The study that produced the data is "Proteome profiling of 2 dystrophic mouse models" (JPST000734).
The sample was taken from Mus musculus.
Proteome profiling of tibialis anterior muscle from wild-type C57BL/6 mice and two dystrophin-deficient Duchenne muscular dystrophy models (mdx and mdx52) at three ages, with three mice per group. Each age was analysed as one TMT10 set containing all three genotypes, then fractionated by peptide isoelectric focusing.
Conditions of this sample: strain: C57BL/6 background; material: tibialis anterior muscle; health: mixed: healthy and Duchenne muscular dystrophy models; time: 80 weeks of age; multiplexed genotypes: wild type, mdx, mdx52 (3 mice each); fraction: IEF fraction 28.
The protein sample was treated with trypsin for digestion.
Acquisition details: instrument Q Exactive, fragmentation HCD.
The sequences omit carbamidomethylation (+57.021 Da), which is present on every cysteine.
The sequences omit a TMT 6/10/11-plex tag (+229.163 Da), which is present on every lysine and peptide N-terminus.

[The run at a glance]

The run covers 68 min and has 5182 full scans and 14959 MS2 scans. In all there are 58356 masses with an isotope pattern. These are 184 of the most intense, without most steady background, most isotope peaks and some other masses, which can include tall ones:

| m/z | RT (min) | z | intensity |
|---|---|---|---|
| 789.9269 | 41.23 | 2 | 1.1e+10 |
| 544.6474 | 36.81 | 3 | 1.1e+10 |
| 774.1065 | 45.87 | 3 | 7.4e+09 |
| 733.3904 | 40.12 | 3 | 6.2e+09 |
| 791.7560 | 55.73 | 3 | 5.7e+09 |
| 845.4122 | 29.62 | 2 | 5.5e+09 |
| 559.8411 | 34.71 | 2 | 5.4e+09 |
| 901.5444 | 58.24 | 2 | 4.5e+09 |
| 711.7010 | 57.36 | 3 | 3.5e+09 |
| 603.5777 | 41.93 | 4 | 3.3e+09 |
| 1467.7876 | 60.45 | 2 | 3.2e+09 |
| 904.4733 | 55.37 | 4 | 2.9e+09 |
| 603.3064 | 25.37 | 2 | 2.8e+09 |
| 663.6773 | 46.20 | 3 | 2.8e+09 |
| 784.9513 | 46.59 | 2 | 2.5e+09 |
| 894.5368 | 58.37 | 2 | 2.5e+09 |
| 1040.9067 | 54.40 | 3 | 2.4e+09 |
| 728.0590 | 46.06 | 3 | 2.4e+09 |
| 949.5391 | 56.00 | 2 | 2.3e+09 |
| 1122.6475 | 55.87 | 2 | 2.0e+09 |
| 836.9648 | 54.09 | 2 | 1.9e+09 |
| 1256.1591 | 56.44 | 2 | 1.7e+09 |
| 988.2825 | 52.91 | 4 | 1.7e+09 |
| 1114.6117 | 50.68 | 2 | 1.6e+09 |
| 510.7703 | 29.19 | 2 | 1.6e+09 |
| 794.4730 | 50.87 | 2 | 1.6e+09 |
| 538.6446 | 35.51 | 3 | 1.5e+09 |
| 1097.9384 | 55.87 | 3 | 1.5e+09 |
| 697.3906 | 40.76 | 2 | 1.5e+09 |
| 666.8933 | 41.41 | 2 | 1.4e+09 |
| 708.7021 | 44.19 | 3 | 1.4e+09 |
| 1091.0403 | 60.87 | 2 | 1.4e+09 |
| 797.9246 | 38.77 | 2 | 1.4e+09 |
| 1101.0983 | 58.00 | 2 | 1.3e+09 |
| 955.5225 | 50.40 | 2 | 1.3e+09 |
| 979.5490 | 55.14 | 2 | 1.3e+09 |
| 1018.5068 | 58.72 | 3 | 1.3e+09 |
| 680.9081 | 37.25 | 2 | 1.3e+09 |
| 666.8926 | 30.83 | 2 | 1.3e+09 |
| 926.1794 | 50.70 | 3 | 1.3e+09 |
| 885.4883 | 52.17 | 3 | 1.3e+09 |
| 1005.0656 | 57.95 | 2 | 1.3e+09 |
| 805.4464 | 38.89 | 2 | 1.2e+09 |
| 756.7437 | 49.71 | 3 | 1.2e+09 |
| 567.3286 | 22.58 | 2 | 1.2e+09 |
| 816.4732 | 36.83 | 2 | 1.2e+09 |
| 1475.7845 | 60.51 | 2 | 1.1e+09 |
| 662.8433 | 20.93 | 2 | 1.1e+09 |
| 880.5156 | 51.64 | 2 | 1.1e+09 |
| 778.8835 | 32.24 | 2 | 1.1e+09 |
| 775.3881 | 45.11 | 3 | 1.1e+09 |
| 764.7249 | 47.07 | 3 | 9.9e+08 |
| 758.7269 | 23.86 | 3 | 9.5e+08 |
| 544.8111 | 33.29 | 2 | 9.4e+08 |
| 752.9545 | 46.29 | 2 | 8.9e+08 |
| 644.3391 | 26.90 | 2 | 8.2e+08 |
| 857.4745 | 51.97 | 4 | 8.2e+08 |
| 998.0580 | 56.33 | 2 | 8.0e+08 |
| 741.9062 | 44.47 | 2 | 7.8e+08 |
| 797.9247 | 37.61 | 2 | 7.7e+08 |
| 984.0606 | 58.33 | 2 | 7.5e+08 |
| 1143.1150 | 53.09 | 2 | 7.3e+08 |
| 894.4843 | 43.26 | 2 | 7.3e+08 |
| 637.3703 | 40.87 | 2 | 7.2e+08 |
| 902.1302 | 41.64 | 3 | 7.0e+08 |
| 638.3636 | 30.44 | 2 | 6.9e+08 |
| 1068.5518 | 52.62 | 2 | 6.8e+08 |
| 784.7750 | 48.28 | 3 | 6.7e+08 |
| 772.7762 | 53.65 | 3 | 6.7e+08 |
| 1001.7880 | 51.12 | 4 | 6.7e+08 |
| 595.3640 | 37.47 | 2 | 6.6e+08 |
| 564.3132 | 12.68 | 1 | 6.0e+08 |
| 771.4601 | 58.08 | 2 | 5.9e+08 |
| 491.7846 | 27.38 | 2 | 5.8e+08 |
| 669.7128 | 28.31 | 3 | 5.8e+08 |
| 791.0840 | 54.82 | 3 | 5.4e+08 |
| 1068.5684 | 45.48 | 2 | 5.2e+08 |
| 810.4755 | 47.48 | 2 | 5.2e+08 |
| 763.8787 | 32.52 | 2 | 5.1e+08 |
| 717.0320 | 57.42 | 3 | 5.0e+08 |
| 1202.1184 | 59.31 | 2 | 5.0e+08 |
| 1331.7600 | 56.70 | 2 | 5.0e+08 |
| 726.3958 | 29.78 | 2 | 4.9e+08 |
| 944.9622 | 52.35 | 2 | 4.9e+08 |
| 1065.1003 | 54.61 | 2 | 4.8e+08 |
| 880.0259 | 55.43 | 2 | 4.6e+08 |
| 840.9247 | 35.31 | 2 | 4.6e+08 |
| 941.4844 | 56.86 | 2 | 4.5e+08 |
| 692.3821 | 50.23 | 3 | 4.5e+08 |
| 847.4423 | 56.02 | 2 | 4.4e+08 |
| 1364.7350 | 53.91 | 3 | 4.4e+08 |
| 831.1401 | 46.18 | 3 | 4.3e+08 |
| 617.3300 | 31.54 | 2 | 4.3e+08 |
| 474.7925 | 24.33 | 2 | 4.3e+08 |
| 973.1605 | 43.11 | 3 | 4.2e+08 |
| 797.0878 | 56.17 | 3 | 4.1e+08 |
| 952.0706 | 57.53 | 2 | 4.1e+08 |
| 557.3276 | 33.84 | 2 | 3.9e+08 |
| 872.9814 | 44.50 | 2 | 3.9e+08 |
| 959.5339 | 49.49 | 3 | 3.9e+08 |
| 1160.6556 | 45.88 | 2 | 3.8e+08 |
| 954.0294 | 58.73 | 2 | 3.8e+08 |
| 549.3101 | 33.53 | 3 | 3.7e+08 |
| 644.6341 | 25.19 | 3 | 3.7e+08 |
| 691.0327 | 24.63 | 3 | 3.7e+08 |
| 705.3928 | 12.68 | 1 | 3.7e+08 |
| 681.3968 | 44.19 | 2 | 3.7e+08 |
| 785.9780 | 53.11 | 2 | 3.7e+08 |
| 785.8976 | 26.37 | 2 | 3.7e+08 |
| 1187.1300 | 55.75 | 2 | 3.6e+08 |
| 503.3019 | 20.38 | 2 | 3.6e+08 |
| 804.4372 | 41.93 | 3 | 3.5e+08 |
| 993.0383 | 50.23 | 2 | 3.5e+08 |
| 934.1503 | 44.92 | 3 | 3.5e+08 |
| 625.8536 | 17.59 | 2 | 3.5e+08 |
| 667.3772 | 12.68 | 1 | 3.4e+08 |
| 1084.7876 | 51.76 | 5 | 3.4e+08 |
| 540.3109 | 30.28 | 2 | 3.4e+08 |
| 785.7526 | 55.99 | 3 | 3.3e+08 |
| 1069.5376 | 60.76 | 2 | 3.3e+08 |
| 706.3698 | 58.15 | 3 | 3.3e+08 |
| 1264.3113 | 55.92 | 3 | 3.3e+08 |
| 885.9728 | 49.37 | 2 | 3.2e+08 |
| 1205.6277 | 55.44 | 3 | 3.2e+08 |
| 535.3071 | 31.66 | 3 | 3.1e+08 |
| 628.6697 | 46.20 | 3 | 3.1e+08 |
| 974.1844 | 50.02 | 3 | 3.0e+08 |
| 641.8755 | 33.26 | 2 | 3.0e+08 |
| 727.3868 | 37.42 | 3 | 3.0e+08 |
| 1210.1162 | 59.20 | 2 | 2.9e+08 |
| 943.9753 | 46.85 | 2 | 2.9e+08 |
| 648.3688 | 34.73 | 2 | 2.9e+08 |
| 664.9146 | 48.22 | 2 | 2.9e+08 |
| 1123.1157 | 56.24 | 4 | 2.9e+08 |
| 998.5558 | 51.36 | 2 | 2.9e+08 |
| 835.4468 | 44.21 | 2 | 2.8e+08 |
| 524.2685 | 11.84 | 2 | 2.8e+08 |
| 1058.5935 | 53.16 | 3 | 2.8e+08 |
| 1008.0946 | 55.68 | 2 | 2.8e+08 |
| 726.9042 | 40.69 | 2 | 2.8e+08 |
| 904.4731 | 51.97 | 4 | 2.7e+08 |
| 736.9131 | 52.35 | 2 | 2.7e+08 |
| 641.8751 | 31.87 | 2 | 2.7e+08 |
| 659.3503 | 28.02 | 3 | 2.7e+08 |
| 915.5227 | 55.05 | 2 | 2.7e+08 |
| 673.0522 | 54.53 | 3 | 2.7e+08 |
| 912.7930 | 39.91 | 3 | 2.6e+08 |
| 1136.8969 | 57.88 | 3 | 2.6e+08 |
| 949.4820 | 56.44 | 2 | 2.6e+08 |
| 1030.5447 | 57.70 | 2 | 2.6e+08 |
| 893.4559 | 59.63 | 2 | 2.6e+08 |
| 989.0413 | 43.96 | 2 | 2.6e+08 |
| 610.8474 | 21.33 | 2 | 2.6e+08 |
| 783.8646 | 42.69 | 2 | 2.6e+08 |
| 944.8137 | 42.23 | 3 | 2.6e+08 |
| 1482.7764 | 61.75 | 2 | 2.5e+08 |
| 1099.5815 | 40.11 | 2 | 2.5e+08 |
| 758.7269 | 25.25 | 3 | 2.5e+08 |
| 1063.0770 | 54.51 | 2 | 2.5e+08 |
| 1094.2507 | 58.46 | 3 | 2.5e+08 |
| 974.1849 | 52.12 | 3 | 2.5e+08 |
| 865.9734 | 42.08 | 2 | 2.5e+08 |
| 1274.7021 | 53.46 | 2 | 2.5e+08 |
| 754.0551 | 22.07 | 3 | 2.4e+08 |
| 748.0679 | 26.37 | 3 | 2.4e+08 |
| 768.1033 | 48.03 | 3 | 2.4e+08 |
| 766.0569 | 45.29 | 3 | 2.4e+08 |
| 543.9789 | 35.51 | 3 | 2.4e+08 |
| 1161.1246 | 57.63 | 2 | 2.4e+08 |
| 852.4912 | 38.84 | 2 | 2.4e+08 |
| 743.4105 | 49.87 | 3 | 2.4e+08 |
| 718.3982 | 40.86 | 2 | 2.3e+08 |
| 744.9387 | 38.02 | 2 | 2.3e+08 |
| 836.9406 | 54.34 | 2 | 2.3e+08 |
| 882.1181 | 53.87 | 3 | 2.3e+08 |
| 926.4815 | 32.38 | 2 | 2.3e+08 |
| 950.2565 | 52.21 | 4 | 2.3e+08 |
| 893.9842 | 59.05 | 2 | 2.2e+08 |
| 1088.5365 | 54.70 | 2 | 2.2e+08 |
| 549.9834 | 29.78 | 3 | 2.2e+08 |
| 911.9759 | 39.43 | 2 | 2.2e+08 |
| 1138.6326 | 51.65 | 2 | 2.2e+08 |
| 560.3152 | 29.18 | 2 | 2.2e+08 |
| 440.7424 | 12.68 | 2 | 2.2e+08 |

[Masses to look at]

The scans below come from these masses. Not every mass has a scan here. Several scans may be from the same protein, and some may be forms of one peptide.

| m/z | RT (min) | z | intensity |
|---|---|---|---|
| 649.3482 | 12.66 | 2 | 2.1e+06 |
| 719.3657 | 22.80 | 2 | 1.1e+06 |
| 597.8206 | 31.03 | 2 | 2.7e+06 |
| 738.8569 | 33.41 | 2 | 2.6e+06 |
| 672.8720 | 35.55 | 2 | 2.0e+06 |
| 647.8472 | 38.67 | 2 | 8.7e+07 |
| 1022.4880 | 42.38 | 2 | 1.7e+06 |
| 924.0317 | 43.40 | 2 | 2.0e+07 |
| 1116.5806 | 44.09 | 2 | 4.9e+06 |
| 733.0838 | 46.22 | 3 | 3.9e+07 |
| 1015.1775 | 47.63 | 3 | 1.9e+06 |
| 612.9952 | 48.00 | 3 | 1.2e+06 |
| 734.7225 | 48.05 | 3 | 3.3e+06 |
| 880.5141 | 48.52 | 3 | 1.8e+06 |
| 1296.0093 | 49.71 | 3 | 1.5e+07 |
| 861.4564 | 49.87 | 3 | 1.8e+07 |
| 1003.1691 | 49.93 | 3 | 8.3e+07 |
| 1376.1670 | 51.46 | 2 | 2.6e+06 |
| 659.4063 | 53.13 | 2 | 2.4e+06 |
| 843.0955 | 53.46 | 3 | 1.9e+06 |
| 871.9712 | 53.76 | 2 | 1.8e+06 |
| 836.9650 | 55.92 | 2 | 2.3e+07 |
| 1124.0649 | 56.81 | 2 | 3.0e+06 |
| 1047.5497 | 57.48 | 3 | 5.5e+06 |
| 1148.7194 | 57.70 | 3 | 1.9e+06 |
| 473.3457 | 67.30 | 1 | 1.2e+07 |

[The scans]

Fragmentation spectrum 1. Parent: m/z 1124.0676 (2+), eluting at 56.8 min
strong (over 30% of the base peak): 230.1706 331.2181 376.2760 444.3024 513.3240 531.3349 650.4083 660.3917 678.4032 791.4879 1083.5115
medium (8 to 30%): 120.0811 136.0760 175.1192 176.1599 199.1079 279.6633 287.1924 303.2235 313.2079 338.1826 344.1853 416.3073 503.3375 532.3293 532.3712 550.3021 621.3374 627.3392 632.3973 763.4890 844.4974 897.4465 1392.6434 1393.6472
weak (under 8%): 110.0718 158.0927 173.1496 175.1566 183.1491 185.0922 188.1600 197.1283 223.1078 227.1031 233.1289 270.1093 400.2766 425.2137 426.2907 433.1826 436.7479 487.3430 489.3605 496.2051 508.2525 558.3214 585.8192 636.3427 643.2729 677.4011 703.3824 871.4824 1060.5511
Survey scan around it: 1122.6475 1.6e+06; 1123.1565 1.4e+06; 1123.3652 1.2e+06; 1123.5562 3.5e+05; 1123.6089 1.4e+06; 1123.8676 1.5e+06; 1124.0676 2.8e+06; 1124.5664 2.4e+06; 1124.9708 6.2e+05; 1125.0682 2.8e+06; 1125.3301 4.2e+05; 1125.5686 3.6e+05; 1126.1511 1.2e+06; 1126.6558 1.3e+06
Peptide call: TISFIPPDGEFELM(ox)SYR
Chance of being right: 99%
From: AP-1 complex subunit mu-1 (Ap1m1, P35585)
Fragment matches: 175.1192: y1 | 338.1826: y2 | 425.2137: y3 | 331.2181: b1 | 444.3024: b2 | 531.3349: b3 | 678.4032: b4 | 791.4879: b5 | 158.0927: y1-17 | 508.2525: y4-64 | 621.3374: y5-64 | 897.4465: y7-64 | 1083.5115: y9-64 | 1392.6434: y12-64 | 426.2907: b2-18 | 513.3240: b3-18 | 660.3917: b4-18 | 303.2235: a1 | 416.3073: a2 | 503.3375: a3 | 650.4083: a4 | 763.4890: a5 | 270.1093: internal PDG | 496.2051: internal PPDGE | 643.2729: internal PPDGEF | 120.0811: imm F | 136.0760: imm Y | 230.1706: intact tag | 1393.6472: y12-64+i

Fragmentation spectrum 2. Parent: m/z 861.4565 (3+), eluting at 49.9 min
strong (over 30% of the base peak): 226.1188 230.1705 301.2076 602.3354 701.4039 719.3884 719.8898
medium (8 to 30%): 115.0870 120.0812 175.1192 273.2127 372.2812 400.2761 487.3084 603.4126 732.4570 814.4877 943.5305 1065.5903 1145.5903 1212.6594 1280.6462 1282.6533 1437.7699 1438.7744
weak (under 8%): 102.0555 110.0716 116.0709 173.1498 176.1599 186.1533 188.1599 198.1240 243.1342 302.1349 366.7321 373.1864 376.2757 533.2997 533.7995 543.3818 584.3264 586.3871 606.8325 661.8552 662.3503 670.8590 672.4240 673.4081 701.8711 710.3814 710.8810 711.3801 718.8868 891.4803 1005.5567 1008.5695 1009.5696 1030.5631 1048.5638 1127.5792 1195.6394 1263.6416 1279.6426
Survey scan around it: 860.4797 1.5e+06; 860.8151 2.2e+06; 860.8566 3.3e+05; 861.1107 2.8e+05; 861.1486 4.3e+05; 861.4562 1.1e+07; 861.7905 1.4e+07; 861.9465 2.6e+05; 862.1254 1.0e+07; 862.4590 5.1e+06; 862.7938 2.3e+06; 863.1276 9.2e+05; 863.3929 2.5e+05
Peptide call: AVSDVLESDPQFGFEEAKR
Chance of being right: 99%
From: 4'-phosphopantetheine phosphatase (Pank4, Q80YV4)
Fragment matches: 175.1192: y1 | 603.4126: y3 | 732.4570: y4 | 366.7321: y4^2 | 1008.5695: y6 | 1065.5903: y7 | 533.2997: y7^2 | 1212.6594: y8 | 606.8325: y8^2 | 670.8590: y9^2 | 1437.7699: y10 | 719.3884: y10^2 | 301.2076: b1 | 400.2761: b2 | 487.3084: b3 | 602.3354: b4 | 701.4039: b5 | 814.4877: b6 | 943.5305: b7 | 1030.5631: b8 | 1145.5903: b9 | 586.3871: y3-17 | 1048.5638: y7-17 | 1195.6394: y8-17 | 661.8552: y9-18^2 | 662.3503: y9-17^2 | 710.3814: y10-18^2 | 710.8810: y10-17^2 | 584.3264: b4-18 | 1127.5792: b9-18 | 273.2127: a1 | 372.2812: a2 | 673.4081: a5 | 198.1240: internal PQ-28 | 226.1188: internal PQ | 243.1342: internal LE | 302.1349: internal VSD | 373.1864: internal PQF | 102.0555: imm E | 120.0812: imm F | 230.1705: intact tag | 533.7995: y7^2+i | 711.3801: y10-17^2+i | 719.8898: y10^2+i | 1009.5696: y6+i | 1438.7744: y10+i

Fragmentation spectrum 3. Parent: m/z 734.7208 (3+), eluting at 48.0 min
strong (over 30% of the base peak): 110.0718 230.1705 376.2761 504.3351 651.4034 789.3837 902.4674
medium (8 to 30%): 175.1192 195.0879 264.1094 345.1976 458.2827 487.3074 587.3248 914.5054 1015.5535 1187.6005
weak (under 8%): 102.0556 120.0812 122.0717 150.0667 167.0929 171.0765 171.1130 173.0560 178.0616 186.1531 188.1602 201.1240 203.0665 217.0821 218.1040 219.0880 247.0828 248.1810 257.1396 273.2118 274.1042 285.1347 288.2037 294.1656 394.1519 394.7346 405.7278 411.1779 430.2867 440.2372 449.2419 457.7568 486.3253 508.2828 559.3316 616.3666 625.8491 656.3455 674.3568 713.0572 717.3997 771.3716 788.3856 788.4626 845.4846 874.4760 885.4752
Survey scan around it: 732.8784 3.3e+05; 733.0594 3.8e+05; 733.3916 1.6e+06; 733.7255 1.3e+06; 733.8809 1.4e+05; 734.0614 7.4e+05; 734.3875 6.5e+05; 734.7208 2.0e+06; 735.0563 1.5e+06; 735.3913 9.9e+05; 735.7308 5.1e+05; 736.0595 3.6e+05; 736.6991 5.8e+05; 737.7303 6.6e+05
Peptide call: DLESDIIGDTS(-h2o)GHFQK
Chance of being right: 90%
From: Annexin A6 (Anxa6, P14824)
Fragment matches: 376.2761: y1 | 504.3351: y2 | 651.4034: y3 | 788.4626: y4 | 394.7346: y4^2 | 845.4846: y5 | 914.5054: y6 | 457.7568: y6^2 | 508.2828: y7^2 | 345.1976: b1 | 458.2827: b2 | 587.3248: b3 | 674.3568: b4 | 789.3837: b5 | 902.4674: b6 | 1015.5535: b7 | 1187.6005: b9 | 486.3253: y2-18 | 487.3074: y2-17 | 449.2419: y6-17^2 | 656.3455: b4-18 | 771.3716: b5-18 | 430.2867: a2 | 559.3316: a3 | 874.4760: a6 | 167.0929: internal GH-28 | 171.0765: internal TS(-h2o) | 171.1130: internal IG | 173.0560: internal GD | 195.0879: internal GH | 203.0665: internal SD | 217.0821: internal ES | 257.1396: internal HF-28 | 264.1094: internal S(-h2o)GH | 274.1042: internal GDT | 285.1347: internal HF | 411.1779: internal S(-h2o)GHF | 102.0556: imm E | 110.0718: imm H | 120.0812: imm F | 230.1705: intact tag

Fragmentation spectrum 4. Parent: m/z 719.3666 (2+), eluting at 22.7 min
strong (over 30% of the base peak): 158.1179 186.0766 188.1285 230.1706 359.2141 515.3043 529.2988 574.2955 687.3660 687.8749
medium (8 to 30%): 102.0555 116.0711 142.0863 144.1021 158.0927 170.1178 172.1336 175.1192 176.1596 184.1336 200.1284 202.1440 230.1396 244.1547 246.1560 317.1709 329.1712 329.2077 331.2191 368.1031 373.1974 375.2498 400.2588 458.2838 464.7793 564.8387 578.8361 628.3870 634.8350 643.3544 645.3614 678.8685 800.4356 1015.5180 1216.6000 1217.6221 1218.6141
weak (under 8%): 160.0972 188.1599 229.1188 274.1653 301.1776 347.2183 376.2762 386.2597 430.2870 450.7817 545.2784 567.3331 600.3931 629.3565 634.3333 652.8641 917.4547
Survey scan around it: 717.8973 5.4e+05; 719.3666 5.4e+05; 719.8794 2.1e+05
Peptide call: EVAVGDSTGM(ox)AR
Chance of being right: 90%
From: Lysyl oxidase homolog 1 (Loxl1, P97873)
Fragment matches: 175.1192: y1 | 246.1560: y2 | 359.2141: b1 | 458.2838: b2 | 628.3870: b4 | 800.4356: b6 | 158.0927: y1-17 | 574.2955: y6-64 | 1015.5180: y11-64 | 331.2191: a1 | 430.2870: a2 | 600.3931: a4 | 687.3660: precursor-64^2 | 102.0555: imm E | 230.1706: intact tag

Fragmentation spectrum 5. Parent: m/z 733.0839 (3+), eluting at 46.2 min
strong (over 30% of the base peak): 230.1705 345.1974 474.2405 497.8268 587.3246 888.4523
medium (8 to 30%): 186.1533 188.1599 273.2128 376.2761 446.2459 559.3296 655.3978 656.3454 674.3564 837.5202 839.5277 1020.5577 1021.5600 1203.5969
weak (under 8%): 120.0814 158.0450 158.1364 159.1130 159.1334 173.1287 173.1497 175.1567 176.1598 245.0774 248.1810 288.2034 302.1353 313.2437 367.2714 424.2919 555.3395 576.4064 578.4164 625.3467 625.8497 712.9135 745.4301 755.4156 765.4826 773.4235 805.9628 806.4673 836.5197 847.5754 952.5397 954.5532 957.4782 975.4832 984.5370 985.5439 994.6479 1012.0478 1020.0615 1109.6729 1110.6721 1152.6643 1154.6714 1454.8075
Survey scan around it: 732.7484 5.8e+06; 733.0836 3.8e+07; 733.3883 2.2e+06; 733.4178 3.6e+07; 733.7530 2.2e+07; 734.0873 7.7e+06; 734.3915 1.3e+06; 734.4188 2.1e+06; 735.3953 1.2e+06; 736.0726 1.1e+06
Peptide call: DEISVDSLDFNKK
Chance of being right: 99%
From: Serine/threonine-protein phosphatase 2A 55 kDa regulatory subunit B alpha isoform (Ppp2r2a, Q6P1F6) (or a close relative)
Fragment matches: 376.2761: y1 | 367.2714: y2^2 | 847.5754: y3 | 424.2919: y3^2 | 994.6479: y4 | 497.8268: y4^2 | 1109.6729: y5 | 555.3395: y5^2 | 655.3978: y7^2 | 712.9135: y8^2 | 805.9628: y10^2 | 345.1974: b1 | 474.2405: b2 | 587.3246: b3 | 674.3564: b4 | 773.4235: b5 | 888.4523: b6 | 975.4832: b7 | 1203.5969: b9 | 656.3454: b4-18 | 755.4156: b5-18 | 957.4782: b7-18 | 446.2459: a2 | 559.3296: a3 | 745.4301: a5 | 302.1353: internal SVD | 120.0814: imm F | 230.1705: intact tag | 806.4673: y10^2+i | 1110.6721: y5+i

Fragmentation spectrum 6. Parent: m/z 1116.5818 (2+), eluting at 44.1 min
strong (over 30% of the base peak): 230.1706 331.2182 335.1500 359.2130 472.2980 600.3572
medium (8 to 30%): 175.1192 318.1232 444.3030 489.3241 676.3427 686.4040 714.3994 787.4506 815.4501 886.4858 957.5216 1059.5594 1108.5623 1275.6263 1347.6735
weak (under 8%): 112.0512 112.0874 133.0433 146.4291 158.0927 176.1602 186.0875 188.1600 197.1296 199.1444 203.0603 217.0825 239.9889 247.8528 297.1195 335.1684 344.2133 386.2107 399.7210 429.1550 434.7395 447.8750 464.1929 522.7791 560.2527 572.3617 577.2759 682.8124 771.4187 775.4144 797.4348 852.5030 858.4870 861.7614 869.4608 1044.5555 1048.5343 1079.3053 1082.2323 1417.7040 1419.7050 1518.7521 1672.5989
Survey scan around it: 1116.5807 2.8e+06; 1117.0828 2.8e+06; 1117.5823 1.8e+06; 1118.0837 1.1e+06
Peptide call: ELQNTAASEGQVVVLECR
Chance of being right: 99%
From: Palladin (Palld, Q9ET54)
Fragment matches: 175.1192: y1 | 335.1500: y2 | 464.1929: y3 | 577.2759: y4 | 676.3427: y5 | 775.4144: y6 | 1059.5594: y9 | 1275.6263: y11 | 1417.7040: y13 | 1518.7521: y14 | 359.2130: b1 | 472.2980: b2 | 600.3572: b3 | 714.3994: b4 | 815.4501: b5 | 886.4858: b6 | 957.5216: b7 | 1044.5555: b8 | 158.0927: y1-17 | 318.1232: y2-17 | 560.2527: y4-17 | 797.4348: b5-18 | 869.4608: b6-17 | 331.2182: a1 | 444.3030: a2 | 572.3617: a3 | 686.4040: a4 | 787.4506: a5 | 858.4870: a6 | 186.0875: internal GQ | 199.1444: internal VV | 217.0825: internal SE | 112.0874: imm R-17 | 133.0433: imm C(cam) | 230.1706: intact tag

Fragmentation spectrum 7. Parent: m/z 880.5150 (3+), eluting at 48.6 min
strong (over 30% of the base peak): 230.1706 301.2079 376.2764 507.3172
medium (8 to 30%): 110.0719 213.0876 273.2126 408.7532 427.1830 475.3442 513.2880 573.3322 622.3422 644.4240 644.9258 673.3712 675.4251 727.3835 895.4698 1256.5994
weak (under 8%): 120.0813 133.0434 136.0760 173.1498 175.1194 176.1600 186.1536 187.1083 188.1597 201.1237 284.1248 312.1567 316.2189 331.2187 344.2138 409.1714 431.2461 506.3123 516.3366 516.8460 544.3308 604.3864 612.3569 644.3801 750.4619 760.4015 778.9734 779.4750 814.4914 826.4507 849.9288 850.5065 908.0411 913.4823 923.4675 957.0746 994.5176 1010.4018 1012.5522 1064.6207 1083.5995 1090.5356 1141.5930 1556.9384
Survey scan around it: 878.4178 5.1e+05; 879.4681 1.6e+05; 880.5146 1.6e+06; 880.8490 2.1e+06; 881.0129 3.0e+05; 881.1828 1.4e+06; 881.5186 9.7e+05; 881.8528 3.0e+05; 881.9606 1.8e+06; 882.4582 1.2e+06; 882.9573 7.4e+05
Peptide call: APDVDVSVAGPDAALKAEVK
Chance of being right: 99%
From: AHNAK nucleoprotein (Ahnak, E9Q616)
Fragment matches: 376.2764: y1 | 475.3442: y2 | 604.3864: y3 | 675.4251: y4 | 516.8460: y5^2 | 644.4240: y8^2 | 750.4619: y10^2 | 1556.9384: y11 | 778.9734: y11^2 | 814.4914: y12^2 | 957.0746: y15^2 | 301.2079: b1 | 513.2880: b3 | 612.3569: b4 | 727.3835: b5 | 826.4507: b6 | 913.4823: b7 | 1012.5522: b8 | 895.4698: b7-18 | 273.2126: a1 | 284.1248: internal PDA | 312.1567: internal PDV | 427.1830: internal PDVD | 230.1706: intact tag | 644.9258: y8^2+i | 779.4750: y11^2+i

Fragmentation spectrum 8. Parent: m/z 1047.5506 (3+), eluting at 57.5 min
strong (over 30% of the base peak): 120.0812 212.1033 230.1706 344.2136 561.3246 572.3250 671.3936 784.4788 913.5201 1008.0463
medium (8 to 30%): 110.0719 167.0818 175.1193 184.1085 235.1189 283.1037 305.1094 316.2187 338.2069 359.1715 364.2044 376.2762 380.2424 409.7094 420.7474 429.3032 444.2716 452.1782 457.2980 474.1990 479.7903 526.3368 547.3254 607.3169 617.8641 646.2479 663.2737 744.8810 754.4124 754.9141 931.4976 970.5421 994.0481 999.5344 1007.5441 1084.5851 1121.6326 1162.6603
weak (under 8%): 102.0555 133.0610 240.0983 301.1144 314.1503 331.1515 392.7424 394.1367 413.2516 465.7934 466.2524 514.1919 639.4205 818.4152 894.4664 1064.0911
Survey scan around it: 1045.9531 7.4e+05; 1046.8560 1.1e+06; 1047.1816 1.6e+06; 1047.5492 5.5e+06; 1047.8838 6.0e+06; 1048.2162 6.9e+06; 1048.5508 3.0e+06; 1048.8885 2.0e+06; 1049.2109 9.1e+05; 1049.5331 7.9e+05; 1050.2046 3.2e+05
Peptide call: KGDQAYLTGDVLVM(ox)DELGYLYFR
Chance of being right: 90%
From: Long-chain fatty acid transport protein 4 (Slc27a4, Q91VE0)
Fragment matches: 175.1193: y1 | 818.4152: y6 | 409.7094: y6^2 | 931.4976: y7 | 466.2524: y7^2 | 380.2424: b3^2 | 444.2716: b4^2 | 479.7903: b5^2 | 1121.6326: b6 | 561.3246: b6^2 | 617.8641: b7^2 | 754.4124: b10^2 | 102.0555: imm E | 120.0812: imm F | 230.1706: intact tag | 754.9141: b10^2+i

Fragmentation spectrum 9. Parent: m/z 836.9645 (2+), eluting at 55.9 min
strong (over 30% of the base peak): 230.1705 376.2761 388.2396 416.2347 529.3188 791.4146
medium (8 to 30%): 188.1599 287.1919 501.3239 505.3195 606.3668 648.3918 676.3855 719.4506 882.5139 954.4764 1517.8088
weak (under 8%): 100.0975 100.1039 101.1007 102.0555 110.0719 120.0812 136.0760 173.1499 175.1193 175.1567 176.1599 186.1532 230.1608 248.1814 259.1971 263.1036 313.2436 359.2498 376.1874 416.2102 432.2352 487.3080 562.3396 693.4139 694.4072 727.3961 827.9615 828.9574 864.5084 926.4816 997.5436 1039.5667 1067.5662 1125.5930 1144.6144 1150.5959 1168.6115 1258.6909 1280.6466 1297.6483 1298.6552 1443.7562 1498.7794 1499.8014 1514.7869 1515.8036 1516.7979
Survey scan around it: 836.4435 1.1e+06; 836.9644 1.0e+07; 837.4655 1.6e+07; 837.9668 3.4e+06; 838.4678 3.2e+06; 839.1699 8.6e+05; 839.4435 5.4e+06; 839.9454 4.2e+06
Peptide call: GELFDYLTEK
Chance of being right: 99%
From: Phosphorylase b kinase gamma catalytic chain, skeletal muscle/heart isoform (Phkg1, P07934) (or a close relative)
Fragment matches: 376.2761: y1 | 505.3195: y2 | 606.3668: y3 | 719.4506: y4 | 882.5139: y5 | 997.5436: y6 | 1144.6144: y7 | 287.1919: b1 | 416.2347: b2 | 529.3188: b3 | 676.3855: b4 | 791.4146: b5 | 954.4764: b6 | 1067.5662: b7 | 1168.6115: b8 | 1297.6483: b9 | 359.2498: y1-17 | 487.3080: y2-18 | 864.5084: y5-18 | 1150.5959: b8-18 | 259.1971: a1 | 388.2396: a2 | 501.3239: a3 | 648.3918: a4 | 926.4816: a6 | 1039.5667: a7 | 827.9615: precursor-18^2 | 263.1036: internal FD | 376.1874: internal LFD | 102.0555: imm E | 120.0812: imm F | 136.0760: imm Y | 230.1705: intact tag

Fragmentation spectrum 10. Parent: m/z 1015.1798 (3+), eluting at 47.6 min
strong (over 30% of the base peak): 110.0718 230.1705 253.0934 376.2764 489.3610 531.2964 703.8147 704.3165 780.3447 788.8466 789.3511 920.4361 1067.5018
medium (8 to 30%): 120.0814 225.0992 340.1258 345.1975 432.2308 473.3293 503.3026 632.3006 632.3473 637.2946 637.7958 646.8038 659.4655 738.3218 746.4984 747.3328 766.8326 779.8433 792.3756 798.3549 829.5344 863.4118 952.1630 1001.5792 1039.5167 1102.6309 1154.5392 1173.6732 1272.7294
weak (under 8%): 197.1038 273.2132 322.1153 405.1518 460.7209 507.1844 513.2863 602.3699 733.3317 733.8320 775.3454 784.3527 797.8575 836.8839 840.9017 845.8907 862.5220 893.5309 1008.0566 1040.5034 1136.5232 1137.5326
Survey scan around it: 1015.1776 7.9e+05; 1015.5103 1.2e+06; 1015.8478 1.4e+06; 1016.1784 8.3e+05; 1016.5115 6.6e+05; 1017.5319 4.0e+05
Peptide call: DSVTCAGFSHDSTLVATGDM(ox)SGLLK
Chance of being right: 99%
From: Angio-associated migratory cell protein (Aamp, J3QN89)
Fragment matches: 376.2764: y1 | 489.3610: y2 | 659.4655: y4 | 746.4984: y5 | 893.5309: y6 | 345.1975: b1 | 432.2308: b2 | 531.2964: b3 | 632.3473: b4 | 792.3756: b5 | 863.4118: b6 | 920.4361: b7 | 1067.5018: b8 | 1154.5392: b9 | 703.8147: b11^2 | 747.3328: b12^2 | 797.8575: b13^2 | 829.5344: y6-64 | 1001.5792: y8-64 | 1102.6309: y9-64 | 1173.6732: y10-64 | 1272.7294: y11-64 | 513.2863: b3-18 | 1136.5232: b9-18 | 637.2946: b10-18^2 | 738.3218: b12-18^2 | 788.8466: b13-18^2 | 503.3026: a3 | 197.1038: internal SH-28 | 225.0992: internal SH | 253.0934: internal HD | 322.1153: internal SHD-18 | 340.1258: internal SHD | 110.0718: imm H | 120.0814: imm F | 230.1705: intact tag | 637.7958: b10-18^2+i | 704.3165: b11^2+i | 789.3511: b13-18^2+i | 1137.5326: b9-18+i

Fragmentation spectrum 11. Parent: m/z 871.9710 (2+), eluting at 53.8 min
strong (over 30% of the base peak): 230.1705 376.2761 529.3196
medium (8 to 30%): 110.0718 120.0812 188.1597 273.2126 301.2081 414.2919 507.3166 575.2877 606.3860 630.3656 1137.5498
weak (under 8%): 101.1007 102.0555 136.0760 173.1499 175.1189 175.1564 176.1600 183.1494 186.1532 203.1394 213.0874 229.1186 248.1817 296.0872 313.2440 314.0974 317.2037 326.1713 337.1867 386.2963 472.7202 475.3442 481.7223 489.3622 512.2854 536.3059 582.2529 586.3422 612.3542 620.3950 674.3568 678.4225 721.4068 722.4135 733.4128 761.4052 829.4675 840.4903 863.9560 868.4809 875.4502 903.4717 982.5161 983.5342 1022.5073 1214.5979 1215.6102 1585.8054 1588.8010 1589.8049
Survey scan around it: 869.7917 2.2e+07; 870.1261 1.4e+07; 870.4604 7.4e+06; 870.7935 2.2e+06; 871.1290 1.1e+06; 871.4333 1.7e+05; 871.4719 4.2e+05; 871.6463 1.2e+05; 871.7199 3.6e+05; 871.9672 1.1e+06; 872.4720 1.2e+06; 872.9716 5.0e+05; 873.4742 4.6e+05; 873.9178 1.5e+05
Peptide call: ALDTMNFDVMK
Chance of being right: 99%
From: Polyadenylate-binding protein (Pabpc4, Q6PHQ9)
Fragment matches: 376.2761: y1 | 507.3166: y2 | 606.3860: y3 | 721.4068: y4 | 868.4809: y5 | 982.5161: y6 | 301.2081: b1 | 414.2919: b2 | 529.3196: b3 | 630.3656: b4 | 761.4052: b5 | 875.4502: b6 | 1137.5498: b8 | 612.3542: b4-18 | 273.2126: a1 | 386.2963: a2 | 733.4128: a5 | 229.1186: internal LD | 120.0812: imm F | 230.1705: intact tag

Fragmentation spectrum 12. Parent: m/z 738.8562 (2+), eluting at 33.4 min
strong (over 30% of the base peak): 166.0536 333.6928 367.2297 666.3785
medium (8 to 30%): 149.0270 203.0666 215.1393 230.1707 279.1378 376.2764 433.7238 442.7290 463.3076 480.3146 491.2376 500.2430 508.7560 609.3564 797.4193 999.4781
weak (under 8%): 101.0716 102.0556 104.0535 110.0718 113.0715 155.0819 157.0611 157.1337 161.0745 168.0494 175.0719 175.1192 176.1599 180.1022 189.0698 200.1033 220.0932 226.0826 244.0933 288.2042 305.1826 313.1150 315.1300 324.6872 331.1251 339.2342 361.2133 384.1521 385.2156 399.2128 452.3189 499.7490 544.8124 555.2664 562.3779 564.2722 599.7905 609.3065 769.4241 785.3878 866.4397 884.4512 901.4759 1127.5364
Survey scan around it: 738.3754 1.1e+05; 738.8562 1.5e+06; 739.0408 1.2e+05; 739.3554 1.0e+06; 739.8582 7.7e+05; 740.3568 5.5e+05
Peptide call: HLEGMSDQAIM(ox)
Chance of being right: 99%
From: Phosphoglycerate mutase 2 (Pgam2, O70250)
Fragment matches: 166.0536: y1 | 279.1378: y2 | 367.2297: b1 | 480.3146: b2 | 609.3564: b3 | 666.3785: b4 | 797.4193: b5 | 399.2128: b5^2 | 884.4512: b6 | 442.7290: b6^2 | 999.4781: b7 | 500.2430: b7^2 | 1127.5364: b8 | 564.2722: b8^2 | 599.7905: b9^2 | 215.1393: y2-64 | 866.4397: b6-18 | 433.7238: b6-18^2 | 491.2376: b7-18^2 | 555.2664: b8-18^2 | 339.2342: a1 | 452.3189: a2 | 769.4241: a5 | 161.0745: internal GM-28 | 175.0719: internal SD-28 | 189.0698: internal GM | 200.1033: internal QA | 203.0666: internal SD | 244.0933: internal DQ | 313.1150: internal SDQ-18 | 315.1300: internal DQA | 331.1251: internal SDQ | 101.0716: imm Q | 102.0556: imm E | 104.0535: imm M | 110.0718: imm H | 230.1707: intact tag

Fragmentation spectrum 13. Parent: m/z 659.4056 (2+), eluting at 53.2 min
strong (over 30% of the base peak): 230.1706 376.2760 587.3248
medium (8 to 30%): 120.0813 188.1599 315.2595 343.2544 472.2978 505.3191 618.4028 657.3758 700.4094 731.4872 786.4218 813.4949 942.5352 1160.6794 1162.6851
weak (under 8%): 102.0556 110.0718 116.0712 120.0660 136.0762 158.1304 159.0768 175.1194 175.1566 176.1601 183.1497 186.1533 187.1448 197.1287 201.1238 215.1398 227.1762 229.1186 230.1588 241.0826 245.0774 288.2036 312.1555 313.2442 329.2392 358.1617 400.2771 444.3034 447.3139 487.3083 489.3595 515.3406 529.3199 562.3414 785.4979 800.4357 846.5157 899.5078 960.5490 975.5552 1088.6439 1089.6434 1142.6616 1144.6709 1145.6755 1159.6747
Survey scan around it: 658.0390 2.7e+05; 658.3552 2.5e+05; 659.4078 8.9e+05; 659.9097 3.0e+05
Peptide call: LEDLLEK
Chance of being right: 30%
Other contenders: IEDLIEK [30%]; LEDIIEK [30%]
The I/L forms fit the peaks equally well.
From: Negative elongation factor B (Nelfb, Q8C4Y3) (or a close relative)
Fragment matches for the first candidate: 376.2760: y1 | 505.3191: y2 | 618.4028: y3 | 731.4872: y4 | 846.5157: y5 | 975.5552: y6 | 343.2544: b1 | 472.2978: b2 | 587.3248: b3 | 700.4094: b4 | 813.4949: b5 | 942.5352: b6 | 487.3083: y2-18 | 315.2595: a1 | 444.3034: a2 | 785.4979: a5 | 201.1238: internal DL-28 | 227.1762: internal LL | 229.1186: internal DL | 245.0774: internal ED | 358.1617: internal EDL | 102.0556: imm E | 230.1706: intact tag

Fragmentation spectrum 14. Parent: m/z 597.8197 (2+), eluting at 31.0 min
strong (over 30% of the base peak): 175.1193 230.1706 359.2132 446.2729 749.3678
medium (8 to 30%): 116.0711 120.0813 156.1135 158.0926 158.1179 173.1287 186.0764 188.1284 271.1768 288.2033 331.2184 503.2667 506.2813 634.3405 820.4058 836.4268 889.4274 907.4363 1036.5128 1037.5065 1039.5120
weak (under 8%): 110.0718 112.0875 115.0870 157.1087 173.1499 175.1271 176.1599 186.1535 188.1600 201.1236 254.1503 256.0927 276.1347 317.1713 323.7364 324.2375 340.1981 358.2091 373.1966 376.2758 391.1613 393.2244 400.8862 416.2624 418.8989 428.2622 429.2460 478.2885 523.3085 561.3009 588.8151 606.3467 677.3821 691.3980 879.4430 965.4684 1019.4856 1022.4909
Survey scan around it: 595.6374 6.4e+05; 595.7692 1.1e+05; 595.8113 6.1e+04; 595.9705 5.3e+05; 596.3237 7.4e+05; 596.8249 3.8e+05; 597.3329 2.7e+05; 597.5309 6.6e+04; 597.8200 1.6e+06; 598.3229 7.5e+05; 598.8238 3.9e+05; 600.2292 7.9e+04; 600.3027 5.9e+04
Peptide call: EFQDASLR
Chance of being right: 99%
From: TBC1 domain family member 1 (Tbc1d1, Q60949)
Fragment matches: 175.1193: y1 | 288.2033: y2 | 446.2729: y4 | 561.3009: y5 | 836.4268: y7 | 359.2132: b1 | 506.2813: b2 | 634.3405: b3 | 749.3678: b4 | 820.4058: b5 | 907.4363: b6 | 157.1087: y1-18 | 158.0926: y1-17 | 271.1768: y2-17 | 358.2091: y3-17 | 428.2622: y4-18 | 429.2460: y4-17 | 889.4274: b6-18 | 331.2184: a1 | 478.2885: a2 | 606.3467: a3 | 879.4430: a6 | 588.8151: precursor-18^2 | 173.1287: internal SL-28 | 201.1236: internal SL | 276.1347: internal FQ | 391.1613: internal FQD | 112.0875: imm R-17 | 120.0813: imm F | 230.1706: intact tag

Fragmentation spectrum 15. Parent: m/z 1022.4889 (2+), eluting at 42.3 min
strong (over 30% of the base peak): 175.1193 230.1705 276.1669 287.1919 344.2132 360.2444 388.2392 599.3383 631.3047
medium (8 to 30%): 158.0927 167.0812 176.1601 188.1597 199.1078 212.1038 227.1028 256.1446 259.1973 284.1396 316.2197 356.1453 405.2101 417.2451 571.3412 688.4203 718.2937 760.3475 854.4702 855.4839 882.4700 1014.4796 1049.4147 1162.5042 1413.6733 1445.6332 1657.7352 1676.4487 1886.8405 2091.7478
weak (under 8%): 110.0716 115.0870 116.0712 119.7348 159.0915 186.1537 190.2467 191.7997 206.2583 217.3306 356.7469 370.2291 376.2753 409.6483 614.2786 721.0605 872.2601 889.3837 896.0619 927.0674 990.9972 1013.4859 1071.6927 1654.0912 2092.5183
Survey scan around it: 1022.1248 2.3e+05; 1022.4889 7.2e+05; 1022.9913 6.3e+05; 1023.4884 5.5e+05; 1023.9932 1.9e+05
Peptide call: GTPNPWLCEEPEETR
Chance of being right: 99%
From: Syntaxin-8 (Stx8, O88983)
Fragment matches: 175.1193: y1 | 276.1669: y2 | 405.2101: y3 | 631.3047: y5 | 760.3475: y6 | 889.3837: y7 | 1049.4147: y8 | 1162.5042: y9 | 1445.6332: y11 | 287.1919: b1 | 388.2392: b2 | 599.3383: b4 | 882.4700: b6 | 1413.6733: b10 | 158.0927: y1-17 | 614.2786: y5-17 | 370.2291: b2-18 | 259.1973: a1 | 360.2444: a2 | 571.3412: a4 | 854.4702: a6 | 1013.4859: precursor-18^2 | 199.1078: internal TP | 212.1038: internal PN | 227.1028: internal EP | 256.1446: internal PW-28 | 284.1396: internal PW | 356.1453: internal EEP | 159.0915: imm W | 230.1705: intact tag

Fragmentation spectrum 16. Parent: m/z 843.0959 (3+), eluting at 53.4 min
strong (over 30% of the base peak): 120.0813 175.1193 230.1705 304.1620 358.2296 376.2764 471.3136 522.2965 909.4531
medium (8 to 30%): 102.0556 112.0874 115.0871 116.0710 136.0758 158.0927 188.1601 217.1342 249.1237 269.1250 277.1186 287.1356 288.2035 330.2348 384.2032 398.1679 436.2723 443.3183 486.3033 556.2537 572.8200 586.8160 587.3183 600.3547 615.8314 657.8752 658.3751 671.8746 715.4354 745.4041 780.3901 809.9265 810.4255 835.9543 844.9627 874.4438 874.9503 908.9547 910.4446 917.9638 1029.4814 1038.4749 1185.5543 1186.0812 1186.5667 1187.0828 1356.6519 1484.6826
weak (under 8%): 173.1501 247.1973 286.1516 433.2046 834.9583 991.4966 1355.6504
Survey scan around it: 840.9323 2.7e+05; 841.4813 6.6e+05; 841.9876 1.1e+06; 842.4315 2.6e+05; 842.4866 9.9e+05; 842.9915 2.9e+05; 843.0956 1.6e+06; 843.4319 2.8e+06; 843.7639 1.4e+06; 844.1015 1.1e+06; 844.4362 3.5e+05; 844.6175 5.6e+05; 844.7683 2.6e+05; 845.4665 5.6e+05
Peptide call: QLPFRGDEGIFEESFIEER
Chance of being right: 99%
From: Sorting nexin 12 (Snx12, Q3V2H3)
Fragment matches: 175.1193: y1 | 304.1620: y2 | 433.2046: y3 | 780.3901: y6 | 1038.4749: y8 | 1185.5543: y9 | 1355.6504: y11 | 1484.6826: y12 | 358.2296: b1 | 471.3136: b2 | 715.4354: b4 | 436.2723: b5^2 | 522.2965: b7^2 | 586.8160: b8^2 | 671.8746: b10^2 | 745.4041: b11^2 | 809.9265: b12^2 | 874.4438: b13^2 | 917.9638: b14^2 | 991.4966: b15^2 | 158.0927: y1-17 | 286.1516: y2-18 | 287.1356: y2-17 | 908.9547: b14-18^2 | 909.4531: b14-17^2 | 330.2348: a1 | 443.3183: a2 | 249.1237: internal FE-28 | 277.1186: internal FE | 102.0556: imm E | 112.0874: imm R-17 | 120.0813: imm F | 230.1705: intact tag | 587.3183: b8^2+i | 810.4255: b12^2+i | 874.9503: b13^2+i | 1186.5667: y9+i | 1356.6519: y11+i

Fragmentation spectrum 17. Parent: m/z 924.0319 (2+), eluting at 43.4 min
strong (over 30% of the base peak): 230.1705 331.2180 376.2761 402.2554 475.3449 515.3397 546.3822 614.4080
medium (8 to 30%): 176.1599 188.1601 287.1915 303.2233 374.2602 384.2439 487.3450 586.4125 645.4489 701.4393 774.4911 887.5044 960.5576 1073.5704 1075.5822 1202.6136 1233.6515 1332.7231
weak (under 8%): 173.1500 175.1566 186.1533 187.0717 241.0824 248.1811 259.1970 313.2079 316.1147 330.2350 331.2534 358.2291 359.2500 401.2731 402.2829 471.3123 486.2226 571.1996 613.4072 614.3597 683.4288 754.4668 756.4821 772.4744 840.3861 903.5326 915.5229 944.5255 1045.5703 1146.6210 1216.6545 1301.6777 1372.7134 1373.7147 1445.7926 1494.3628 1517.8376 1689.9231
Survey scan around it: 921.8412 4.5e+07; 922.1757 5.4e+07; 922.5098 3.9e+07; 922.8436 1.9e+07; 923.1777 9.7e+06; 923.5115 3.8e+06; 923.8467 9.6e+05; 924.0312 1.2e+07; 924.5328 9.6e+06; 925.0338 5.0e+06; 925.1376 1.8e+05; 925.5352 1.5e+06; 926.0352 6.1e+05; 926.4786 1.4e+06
Peptide call: TALVSADGEEVAVK
Chance of being right: 99%
From: Lamin-B2 (Lmnb2, P21619)
Fragment matches: 376.2761: y1 | 475.3449: y2 | 546.3822: y3 | 645.4489: y4 | 774.4911: y5 | 903.5326: y6 | 960.5576: y7 | 1075.5822: y8 | 1146.6210: y9 | 1233.6515: y10 | 1332.7231: y11 | 1445.7926: y12 | 331.2180: b1 | 402.2554: b2 | 515.3397: b3 | 614.4080: b4 | 701.4393: b5 | 772.4744: b6 | 887.5044: b7 | 944.5255: b8 | 1073.5704: b9 | 1202.6136: b10 | 1301.6777: b11 | 1372.7134: b12 | 359.2500: y1-17 | 756.4821: y5-18 | 384.2439: b2-18 | 683.4288: b5-18 | 754.4668: b6-18 | 303.2233: a1 | 374.2602: a2 | 487.3450: a3 | 586.4125: a4 | 1045.5703: a9 | 915.5229: precursor-17^2 | 187.0717: internal AD | 316.1147: internal GEE | 230.1705: intact tag | 1373.7147: b12+i

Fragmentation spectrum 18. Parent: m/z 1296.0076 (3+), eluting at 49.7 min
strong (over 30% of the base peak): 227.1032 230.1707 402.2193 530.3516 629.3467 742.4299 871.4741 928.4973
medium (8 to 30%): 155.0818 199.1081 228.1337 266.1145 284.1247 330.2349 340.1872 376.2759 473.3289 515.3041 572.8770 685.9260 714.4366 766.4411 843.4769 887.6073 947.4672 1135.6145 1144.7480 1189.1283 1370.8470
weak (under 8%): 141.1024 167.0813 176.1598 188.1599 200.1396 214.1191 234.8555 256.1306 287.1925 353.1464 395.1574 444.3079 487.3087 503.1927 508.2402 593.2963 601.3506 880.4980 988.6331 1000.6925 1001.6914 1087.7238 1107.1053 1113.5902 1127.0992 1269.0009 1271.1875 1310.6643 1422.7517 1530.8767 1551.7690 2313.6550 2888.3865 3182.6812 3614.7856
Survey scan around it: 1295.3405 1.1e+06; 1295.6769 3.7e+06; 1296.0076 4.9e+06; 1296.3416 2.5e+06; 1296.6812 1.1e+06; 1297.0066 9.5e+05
Peptide call: GDINIEGPSM(ox)NIEGPELN(deam)VECPEGSLKGPK via the M+1 peak
Chance of being right: 85%
Other contenders: none of these [15%]
From: AHNAK nucleoprotein (Ahnak, E9Q616)
Fragment matches: 376.2759: y1 | 473.3289: y2 | 530.3516: y3 | 887.6073: y4 | 444.3079: y4^2 | 1000.6925: y5 | 1087.7238: y6 | 1144.7480: y7 | 572.8770: y7^2 | 1370.8470: y9 | 685.9260: y9^2 | 1530.8767: y10 | 1107.1053: y16^2 | 1135.6145: y17^2 | 287.1925: b1 | 402.2193: b2 | 515.3041: b3 | 629.3467: b4 | 742.4299: b5 | 871.4741: b6 | 928.4973: b7 | 1127.0992: y17-17^2 | 1422.7517: b12-64 | 487.3087: a3 | 601.3506: a4 | 714.4366: a5 | 843.4769: a6 | 155.0818: internal GP | 199.1081: internal PE-28 | 200.1396: internal IN-28 | 227.1032: internal PE | 228.1337: internal IN | 266.1145: internal EGP-18 | 284.1247: internal EGP | 340.1872: internal PEL | 230.1707: intact tag | 1001.6914: y5+i

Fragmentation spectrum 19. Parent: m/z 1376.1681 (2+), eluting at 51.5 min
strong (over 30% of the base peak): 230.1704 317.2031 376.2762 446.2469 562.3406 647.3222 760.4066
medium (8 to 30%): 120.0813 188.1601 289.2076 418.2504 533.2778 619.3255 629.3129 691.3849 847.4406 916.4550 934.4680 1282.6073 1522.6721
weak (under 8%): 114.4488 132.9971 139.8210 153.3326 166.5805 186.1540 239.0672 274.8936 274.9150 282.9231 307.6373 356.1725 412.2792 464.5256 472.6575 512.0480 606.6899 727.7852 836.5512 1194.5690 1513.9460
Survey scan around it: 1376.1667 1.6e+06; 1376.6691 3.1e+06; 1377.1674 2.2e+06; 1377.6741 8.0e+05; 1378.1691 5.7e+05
Peptide call: SESNLSSVCYIFESNNEGEK
Chance of being right: 99%
From: DCC-interacting protein 13-alpha (Appl1, Q8K3H0)
Fragment matches: 376.2762: y1 | 562.3406: y3 | 691.3849: y4 | 1282.6073: y9 | 317.2031: b1 | 446.2469: b2 | 533.2778: b3 | 647.3222: b4 | 760.4066: b5 | 847.4406: b6 | 934.4680: b7 | 629.3129: b4-18 | 916.4550: b7-18 | 289.2076: a1 | 418.2504: a2 | 619.3255: a4 | 120.0813: imm F | 230.1704: intact tag

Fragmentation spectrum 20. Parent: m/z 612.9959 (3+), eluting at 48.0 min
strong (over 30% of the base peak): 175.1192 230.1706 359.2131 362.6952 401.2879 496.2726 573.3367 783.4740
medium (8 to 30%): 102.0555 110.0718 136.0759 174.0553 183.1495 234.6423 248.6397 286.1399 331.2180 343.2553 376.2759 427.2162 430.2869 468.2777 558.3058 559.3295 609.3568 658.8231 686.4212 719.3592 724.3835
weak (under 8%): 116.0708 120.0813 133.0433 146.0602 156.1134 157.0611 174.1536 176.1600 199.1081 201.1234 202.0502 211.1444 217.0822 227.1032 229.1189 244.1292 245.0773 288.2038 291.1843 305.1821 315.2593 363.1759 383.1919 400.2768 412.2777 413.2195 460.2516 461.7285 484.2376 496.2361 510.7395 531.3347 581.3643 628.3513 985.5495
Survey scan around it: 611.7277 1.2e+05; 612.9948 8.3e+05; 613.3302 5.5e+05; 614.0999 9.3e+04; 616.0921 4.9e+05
Peptide call: EHLDENSPLGDLLR
Chance of being right: 99%
From: 1-phosphatidylinositol 4,5-bisphosphate phosphodiesterase gamma-1 (Plcg1, Q62077)
Fragment matches: 175.1192: y1 | 288.2038: y2 | 401.2879: y3 | 573.3367: y5 | 686.4212: y6 | 783.4740: y7 | 359.2131: b1 | 496.2726: b2 | 248.6397: b2^2 | 609.3568: b3 | 305.1821: b3^2 | 724.3835: b4 | 362.6952: b4^2 | 427.2162: b5^2 | 484.2376: b6^2 | 331.2180: a1 | 468.2777: a2 | 581.3643: a3 | 183.1495: internal PL-28 | 201.1234: internal LD-28 | 211.1444: internal PL | 217.0822: internal DE-28 | 229.1189: internal LD | 245.0773: internal DE | 286.1399: internal LGD | 383.1919: internal PLGD | 102.0555: imm E | 110.0718: imm H | 230.1706: intact tag

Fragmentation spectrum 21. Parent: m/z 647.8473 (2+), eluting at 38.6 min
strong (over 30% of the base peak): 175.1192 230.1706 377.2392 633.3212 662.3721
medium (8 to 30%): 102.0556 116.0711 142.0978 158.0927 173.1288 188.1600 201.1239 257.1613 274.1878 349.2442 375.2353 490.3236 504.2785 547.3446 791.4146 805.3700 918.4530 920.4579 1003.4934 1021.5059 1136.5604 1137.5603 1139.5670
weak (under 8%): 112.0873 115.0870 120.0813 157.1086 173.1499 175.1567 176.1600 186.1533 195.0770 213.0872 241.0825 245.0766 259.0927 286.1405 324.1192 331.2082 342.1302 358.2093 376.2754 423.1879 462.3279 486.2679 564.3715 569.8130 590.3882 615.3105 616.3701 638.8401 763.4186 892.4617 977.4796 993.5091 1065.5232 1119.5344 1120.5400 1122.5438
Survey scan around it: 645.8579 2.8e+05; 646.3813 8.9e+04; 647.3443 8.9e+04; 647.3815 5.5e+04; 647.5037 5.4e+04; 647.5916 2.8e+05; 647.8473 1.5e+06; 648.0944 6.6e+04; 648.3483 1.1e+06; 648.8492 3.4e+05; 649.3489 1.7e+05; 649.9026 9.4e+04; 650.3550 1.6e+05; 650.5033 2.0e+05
Peptide call: FLGDEETVR
Chance of being right: 99%
From: Phosphoglycerate mutase 2 (Pgam2, O70250) (or a close relative)
Fragment matches: 175.1192: y1 | 274.1878: y2 | 375.2353: y3 | 504.2785: y4 | 633.3212: y5 | 805.3700: y7 | 918.4530: y8 | 377.2392: b1 | 490.3236: b2 | 547.3446: b3 | 662.3721: b4 | 791.4146: b5 | 920.4579: b6 | 1021.5059: b7 | 157.1086: y1-18 | 158.0927: y1-17 | 257.1613: y2-17 | 358.2093: y3-17 | 486.2679: y4-18 | 615.3105: y5-18 | 1003.4934: b7-18 | 349.2442: a1 | 462.3279: a2 | 763.4186: a5 | 892.4617: a6 | 993.5091: a7 | 638.8401: precursor-18^2 | 173.1288: internal TV-28 | 201.1239: internal TV | 241.0825: internal EE-18 | 245.0766: internal DE | 259.0927: internal EE | 286.1405: internal LGD | 102.0556: imm E | 112.0873: imm R-17 | 120.0813: imm F | 230.1706: intact tag

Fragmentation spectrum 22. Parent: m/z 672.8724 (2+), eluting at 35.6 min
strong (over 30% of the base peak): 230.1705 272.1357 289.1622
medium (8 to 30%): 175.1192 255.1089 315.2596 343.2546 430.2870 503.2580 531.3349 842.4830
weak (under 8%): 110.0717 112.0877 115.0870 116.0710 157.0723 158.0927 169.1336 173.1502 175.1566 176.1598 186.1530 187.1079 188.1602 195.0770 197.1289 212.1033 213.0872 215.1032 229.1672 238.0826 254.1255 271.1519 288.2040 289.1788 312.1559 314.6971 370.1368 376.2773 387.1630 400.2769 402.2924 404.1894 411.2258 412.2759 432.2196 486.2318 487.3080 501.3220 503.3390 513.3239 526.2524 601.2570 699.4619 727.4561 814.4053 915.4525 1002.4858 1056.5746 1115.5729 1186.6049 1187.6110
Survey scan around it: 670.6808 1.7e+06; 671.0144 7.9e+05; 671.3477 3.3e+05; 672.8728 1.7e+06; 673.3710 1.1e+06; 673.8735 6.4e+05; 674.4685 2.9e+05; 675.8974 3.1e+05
Peptide call: ISTPVDVN(deam)NR
Chance of being right: 99%
From: T-complex protein 1 subunit gamma (Cct3, P80318)
Fragment matches: 175.1192: y1 | 289.1622: y2 | 404.1894: y3 | 503.2580: y4 | 814.4053: y7 | 915.4525: y8 | 1002.4858: y9 | 343.2546: b1 | 430.2870: b2 | 531.3349: b3 | 727.4561: b5 | 842.4830: b6 | 1056.5746: b8 | 158.0927: y1-17 | 271.1519: y2-18 | 272.1357: y2-17 | 387.1630: y3-17 | 486.2318: y4-17 | 601.2570: y5-17 | 412.2759: b2-18 | 513.3239: b3-18 | 315.2596: a1 | 402.2924: a2 | 503.3390: a3 | 699.4619: a5 | 169.1336: internal PV-28 | 187.1079: internal VD-28 | 197.1289: internal PV | 215.1032: internal VD | 312.1559: internal PVD | 411.2258: internal PVDV | 526.2524: internal PVDVN(deam) | 112.0877: imm R-17 | 230.1705: intact tag

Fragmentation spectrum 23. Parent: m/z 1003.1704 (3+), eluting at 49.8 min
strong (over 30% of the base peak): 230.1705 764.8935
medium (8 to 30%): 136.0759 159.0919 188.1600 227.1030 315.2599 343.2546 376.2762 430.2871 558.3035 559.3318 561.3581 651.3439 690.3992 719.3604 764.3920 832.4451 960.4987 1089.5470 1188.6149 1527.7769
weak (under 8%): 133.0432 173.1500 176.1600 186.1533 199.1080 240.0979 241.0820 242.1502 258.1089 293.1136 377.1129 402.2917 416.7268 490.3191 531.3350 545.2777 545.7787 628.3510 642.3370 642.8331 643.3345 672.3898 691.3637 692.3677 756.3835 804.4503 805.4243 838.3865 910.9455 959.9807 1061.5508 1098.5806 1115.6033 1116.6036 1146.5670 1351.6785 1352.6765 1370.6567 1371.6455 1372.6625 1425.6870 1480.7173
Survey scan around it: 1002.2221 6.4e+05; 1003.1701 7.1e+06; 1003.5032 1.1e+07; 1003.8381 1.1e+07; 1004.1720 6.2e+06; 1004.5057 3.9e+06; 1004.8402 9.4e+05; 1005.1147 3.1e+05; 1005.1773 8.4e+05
Peptide call: LSECLQEVYEPEWPGRDEANK
Chance of being right: 99%
From: Myc box-dependent-interacting protein 1 (Bin1, O08539)
Fragment matches: 376.2762: y1 | 490.3191: y2 | 561.3581: y3 | 690.3992: y4 | 805.4243: y5 | 1115.6033: y8 | 558.3035: y8^2 | 651.3439: y9^2 | 1527.7769: y11 | 764.3920: y11^2 | 959.9807: y14^2 | 343.2546: b1 | 430.2871: b2 | 559.3318: b3 | 719.3604: b4 | 832.4451: b5 | 960.4987: b6 | 1089.5470: b7 | 1188.6149: b8 | 1351.6785: b9 | 1480.7173: b10 | 672.3898: y4-18 | 1098.5806: y8-17 | 642.3370: y9-18^2 | 642.8331: y9-17^2 | 315.2599: a1 | 402.2917: a2 | 531.3350: a3 | 691.3637: a4 | 804.4503: a5 | 1061.5508: a7 | 199.1080: internal EP-28 | 227.1030: internal EP | 240.0979: internal QE-18 | 242.1502: internal LQ | 258.1089: internal QE | 293.1136: internal YE | 377.1129: internal SEC | 133.0432: imm C(cam) | 136.0759: imm Y | 159.0919: imm W | 230.1705: intact tag | 643.3345: y9-17^2+i | 764.8935: y11^2+i | 1116.6036: y8+i | 1352.6765: b9+i

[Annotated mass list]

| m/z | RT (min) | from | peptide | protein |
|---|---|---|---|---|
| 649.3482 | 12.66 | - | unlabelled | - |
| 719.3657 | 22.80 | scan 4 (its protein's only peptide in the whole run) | EVAVGDSTGM(ox)AR | Loxl1 (rests on one peptide) |
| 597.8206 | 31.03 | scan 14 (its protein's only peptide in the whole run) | EFQDASLR | Tbc1d1 (rests on one peptide) |
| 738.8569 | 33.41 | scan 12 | HLEGMSDQAIM(ox) | Pgam2 |
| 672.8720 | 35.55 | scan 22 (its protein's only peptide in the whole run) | ISTPVDVN(deam)NR | Cct3 (rests on one peptide) |
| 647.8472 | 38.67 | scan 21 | FLGDEETVR | Pgam2 (or a close relative) |
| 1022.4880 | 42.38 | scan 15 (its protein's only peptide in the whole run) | GTPNPWLCEEPEETR | Stx8 (rests on one peptide) |
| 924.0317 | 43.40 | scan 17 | TALVSADGEEVAVK | Lmnb2 |
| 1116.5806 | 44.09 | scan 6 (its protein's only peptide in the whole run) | ELQNTAASEGQVVVLECR | Palld (rests on one peptide) |
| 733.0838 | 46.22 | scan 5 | DEISVDSLDFNKK | Ppp2r2a (or a close relative) |
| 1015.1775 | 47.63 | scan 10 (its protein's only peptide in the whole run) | DSVTCAGFSHDSTLVATGDM(ox)SGLLK | Aamp (rests on one peptide) |
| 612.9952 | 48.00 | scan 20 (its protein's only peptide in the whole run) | EHLDENSPLGDLLR | Plcg1 (rests on one peptide) |
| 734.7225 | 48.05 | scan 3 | DLESDIIGDTS(-h2o)GHFQK | Anxa6 |
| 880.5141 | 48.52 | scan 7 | APDVDVSVAGPDAALKAEVK | Ahnak |
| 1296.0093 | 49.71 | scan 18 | GDINIEGPSM(ox)NIEGPELN(deam)VECPEGSLKGPK via the M+1 peak | Ahnak |
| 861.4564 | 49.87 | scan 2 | AVSDVLESDPQFGFEEAKR | Pank4 |
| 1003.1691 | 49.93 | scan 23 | LSECLQEVYEPEWPGRDEANK | Bin1 |
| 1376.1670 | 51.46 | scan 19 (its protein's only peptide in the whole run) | SESNLSSVCYIFESNNEGEK | Appl1 (rests on one peptide) |
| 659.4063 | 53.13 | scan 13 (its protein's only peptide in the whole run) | LEDLLEK (I or L uncertain) | Nelfb (or a close relative) (rests on one peptide) |
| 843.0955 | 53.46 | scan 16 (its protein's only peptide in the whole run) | QLPFRGDEGIFEESFIEER | Snx12 (rests on one peptide) |
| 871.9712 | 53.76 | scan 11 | ALDTMNFDVMK | Pabpc4 |
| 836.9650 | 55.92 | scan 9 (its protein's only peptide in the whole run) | GELFDYLTEK | Phkg1 (or a close relative) (rests on one peptide) |
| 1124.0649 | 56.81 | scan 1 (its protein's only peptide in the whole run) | TISFIPPDGEFELM(ox)SYR | Ap1m1 (rests on one peptide) |
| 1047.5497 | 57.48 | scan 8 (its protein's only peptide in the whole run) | KGDQAYLTGDVLVM(ox)DELGYLYFR | Slc27a4 (rests on one peptide) |
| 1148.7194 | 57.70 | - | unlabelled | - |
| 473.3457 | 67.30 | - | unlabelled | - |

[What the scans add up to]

- Scans 7 and 18: 2 peptides of AHNAK nucleoprotein (Ahnak, E9Q616). These scans cover residues 3229-3258 and 4837-4856 of its 5656 residues.
- Scans 12 and 21: 2 peptides of Phosphoglycerate mutase 2 (Pgam2, O70250). These scans cover residues 196-206 and 232-240 of its 253 residues. 1 of the peptides could also come from a close relative.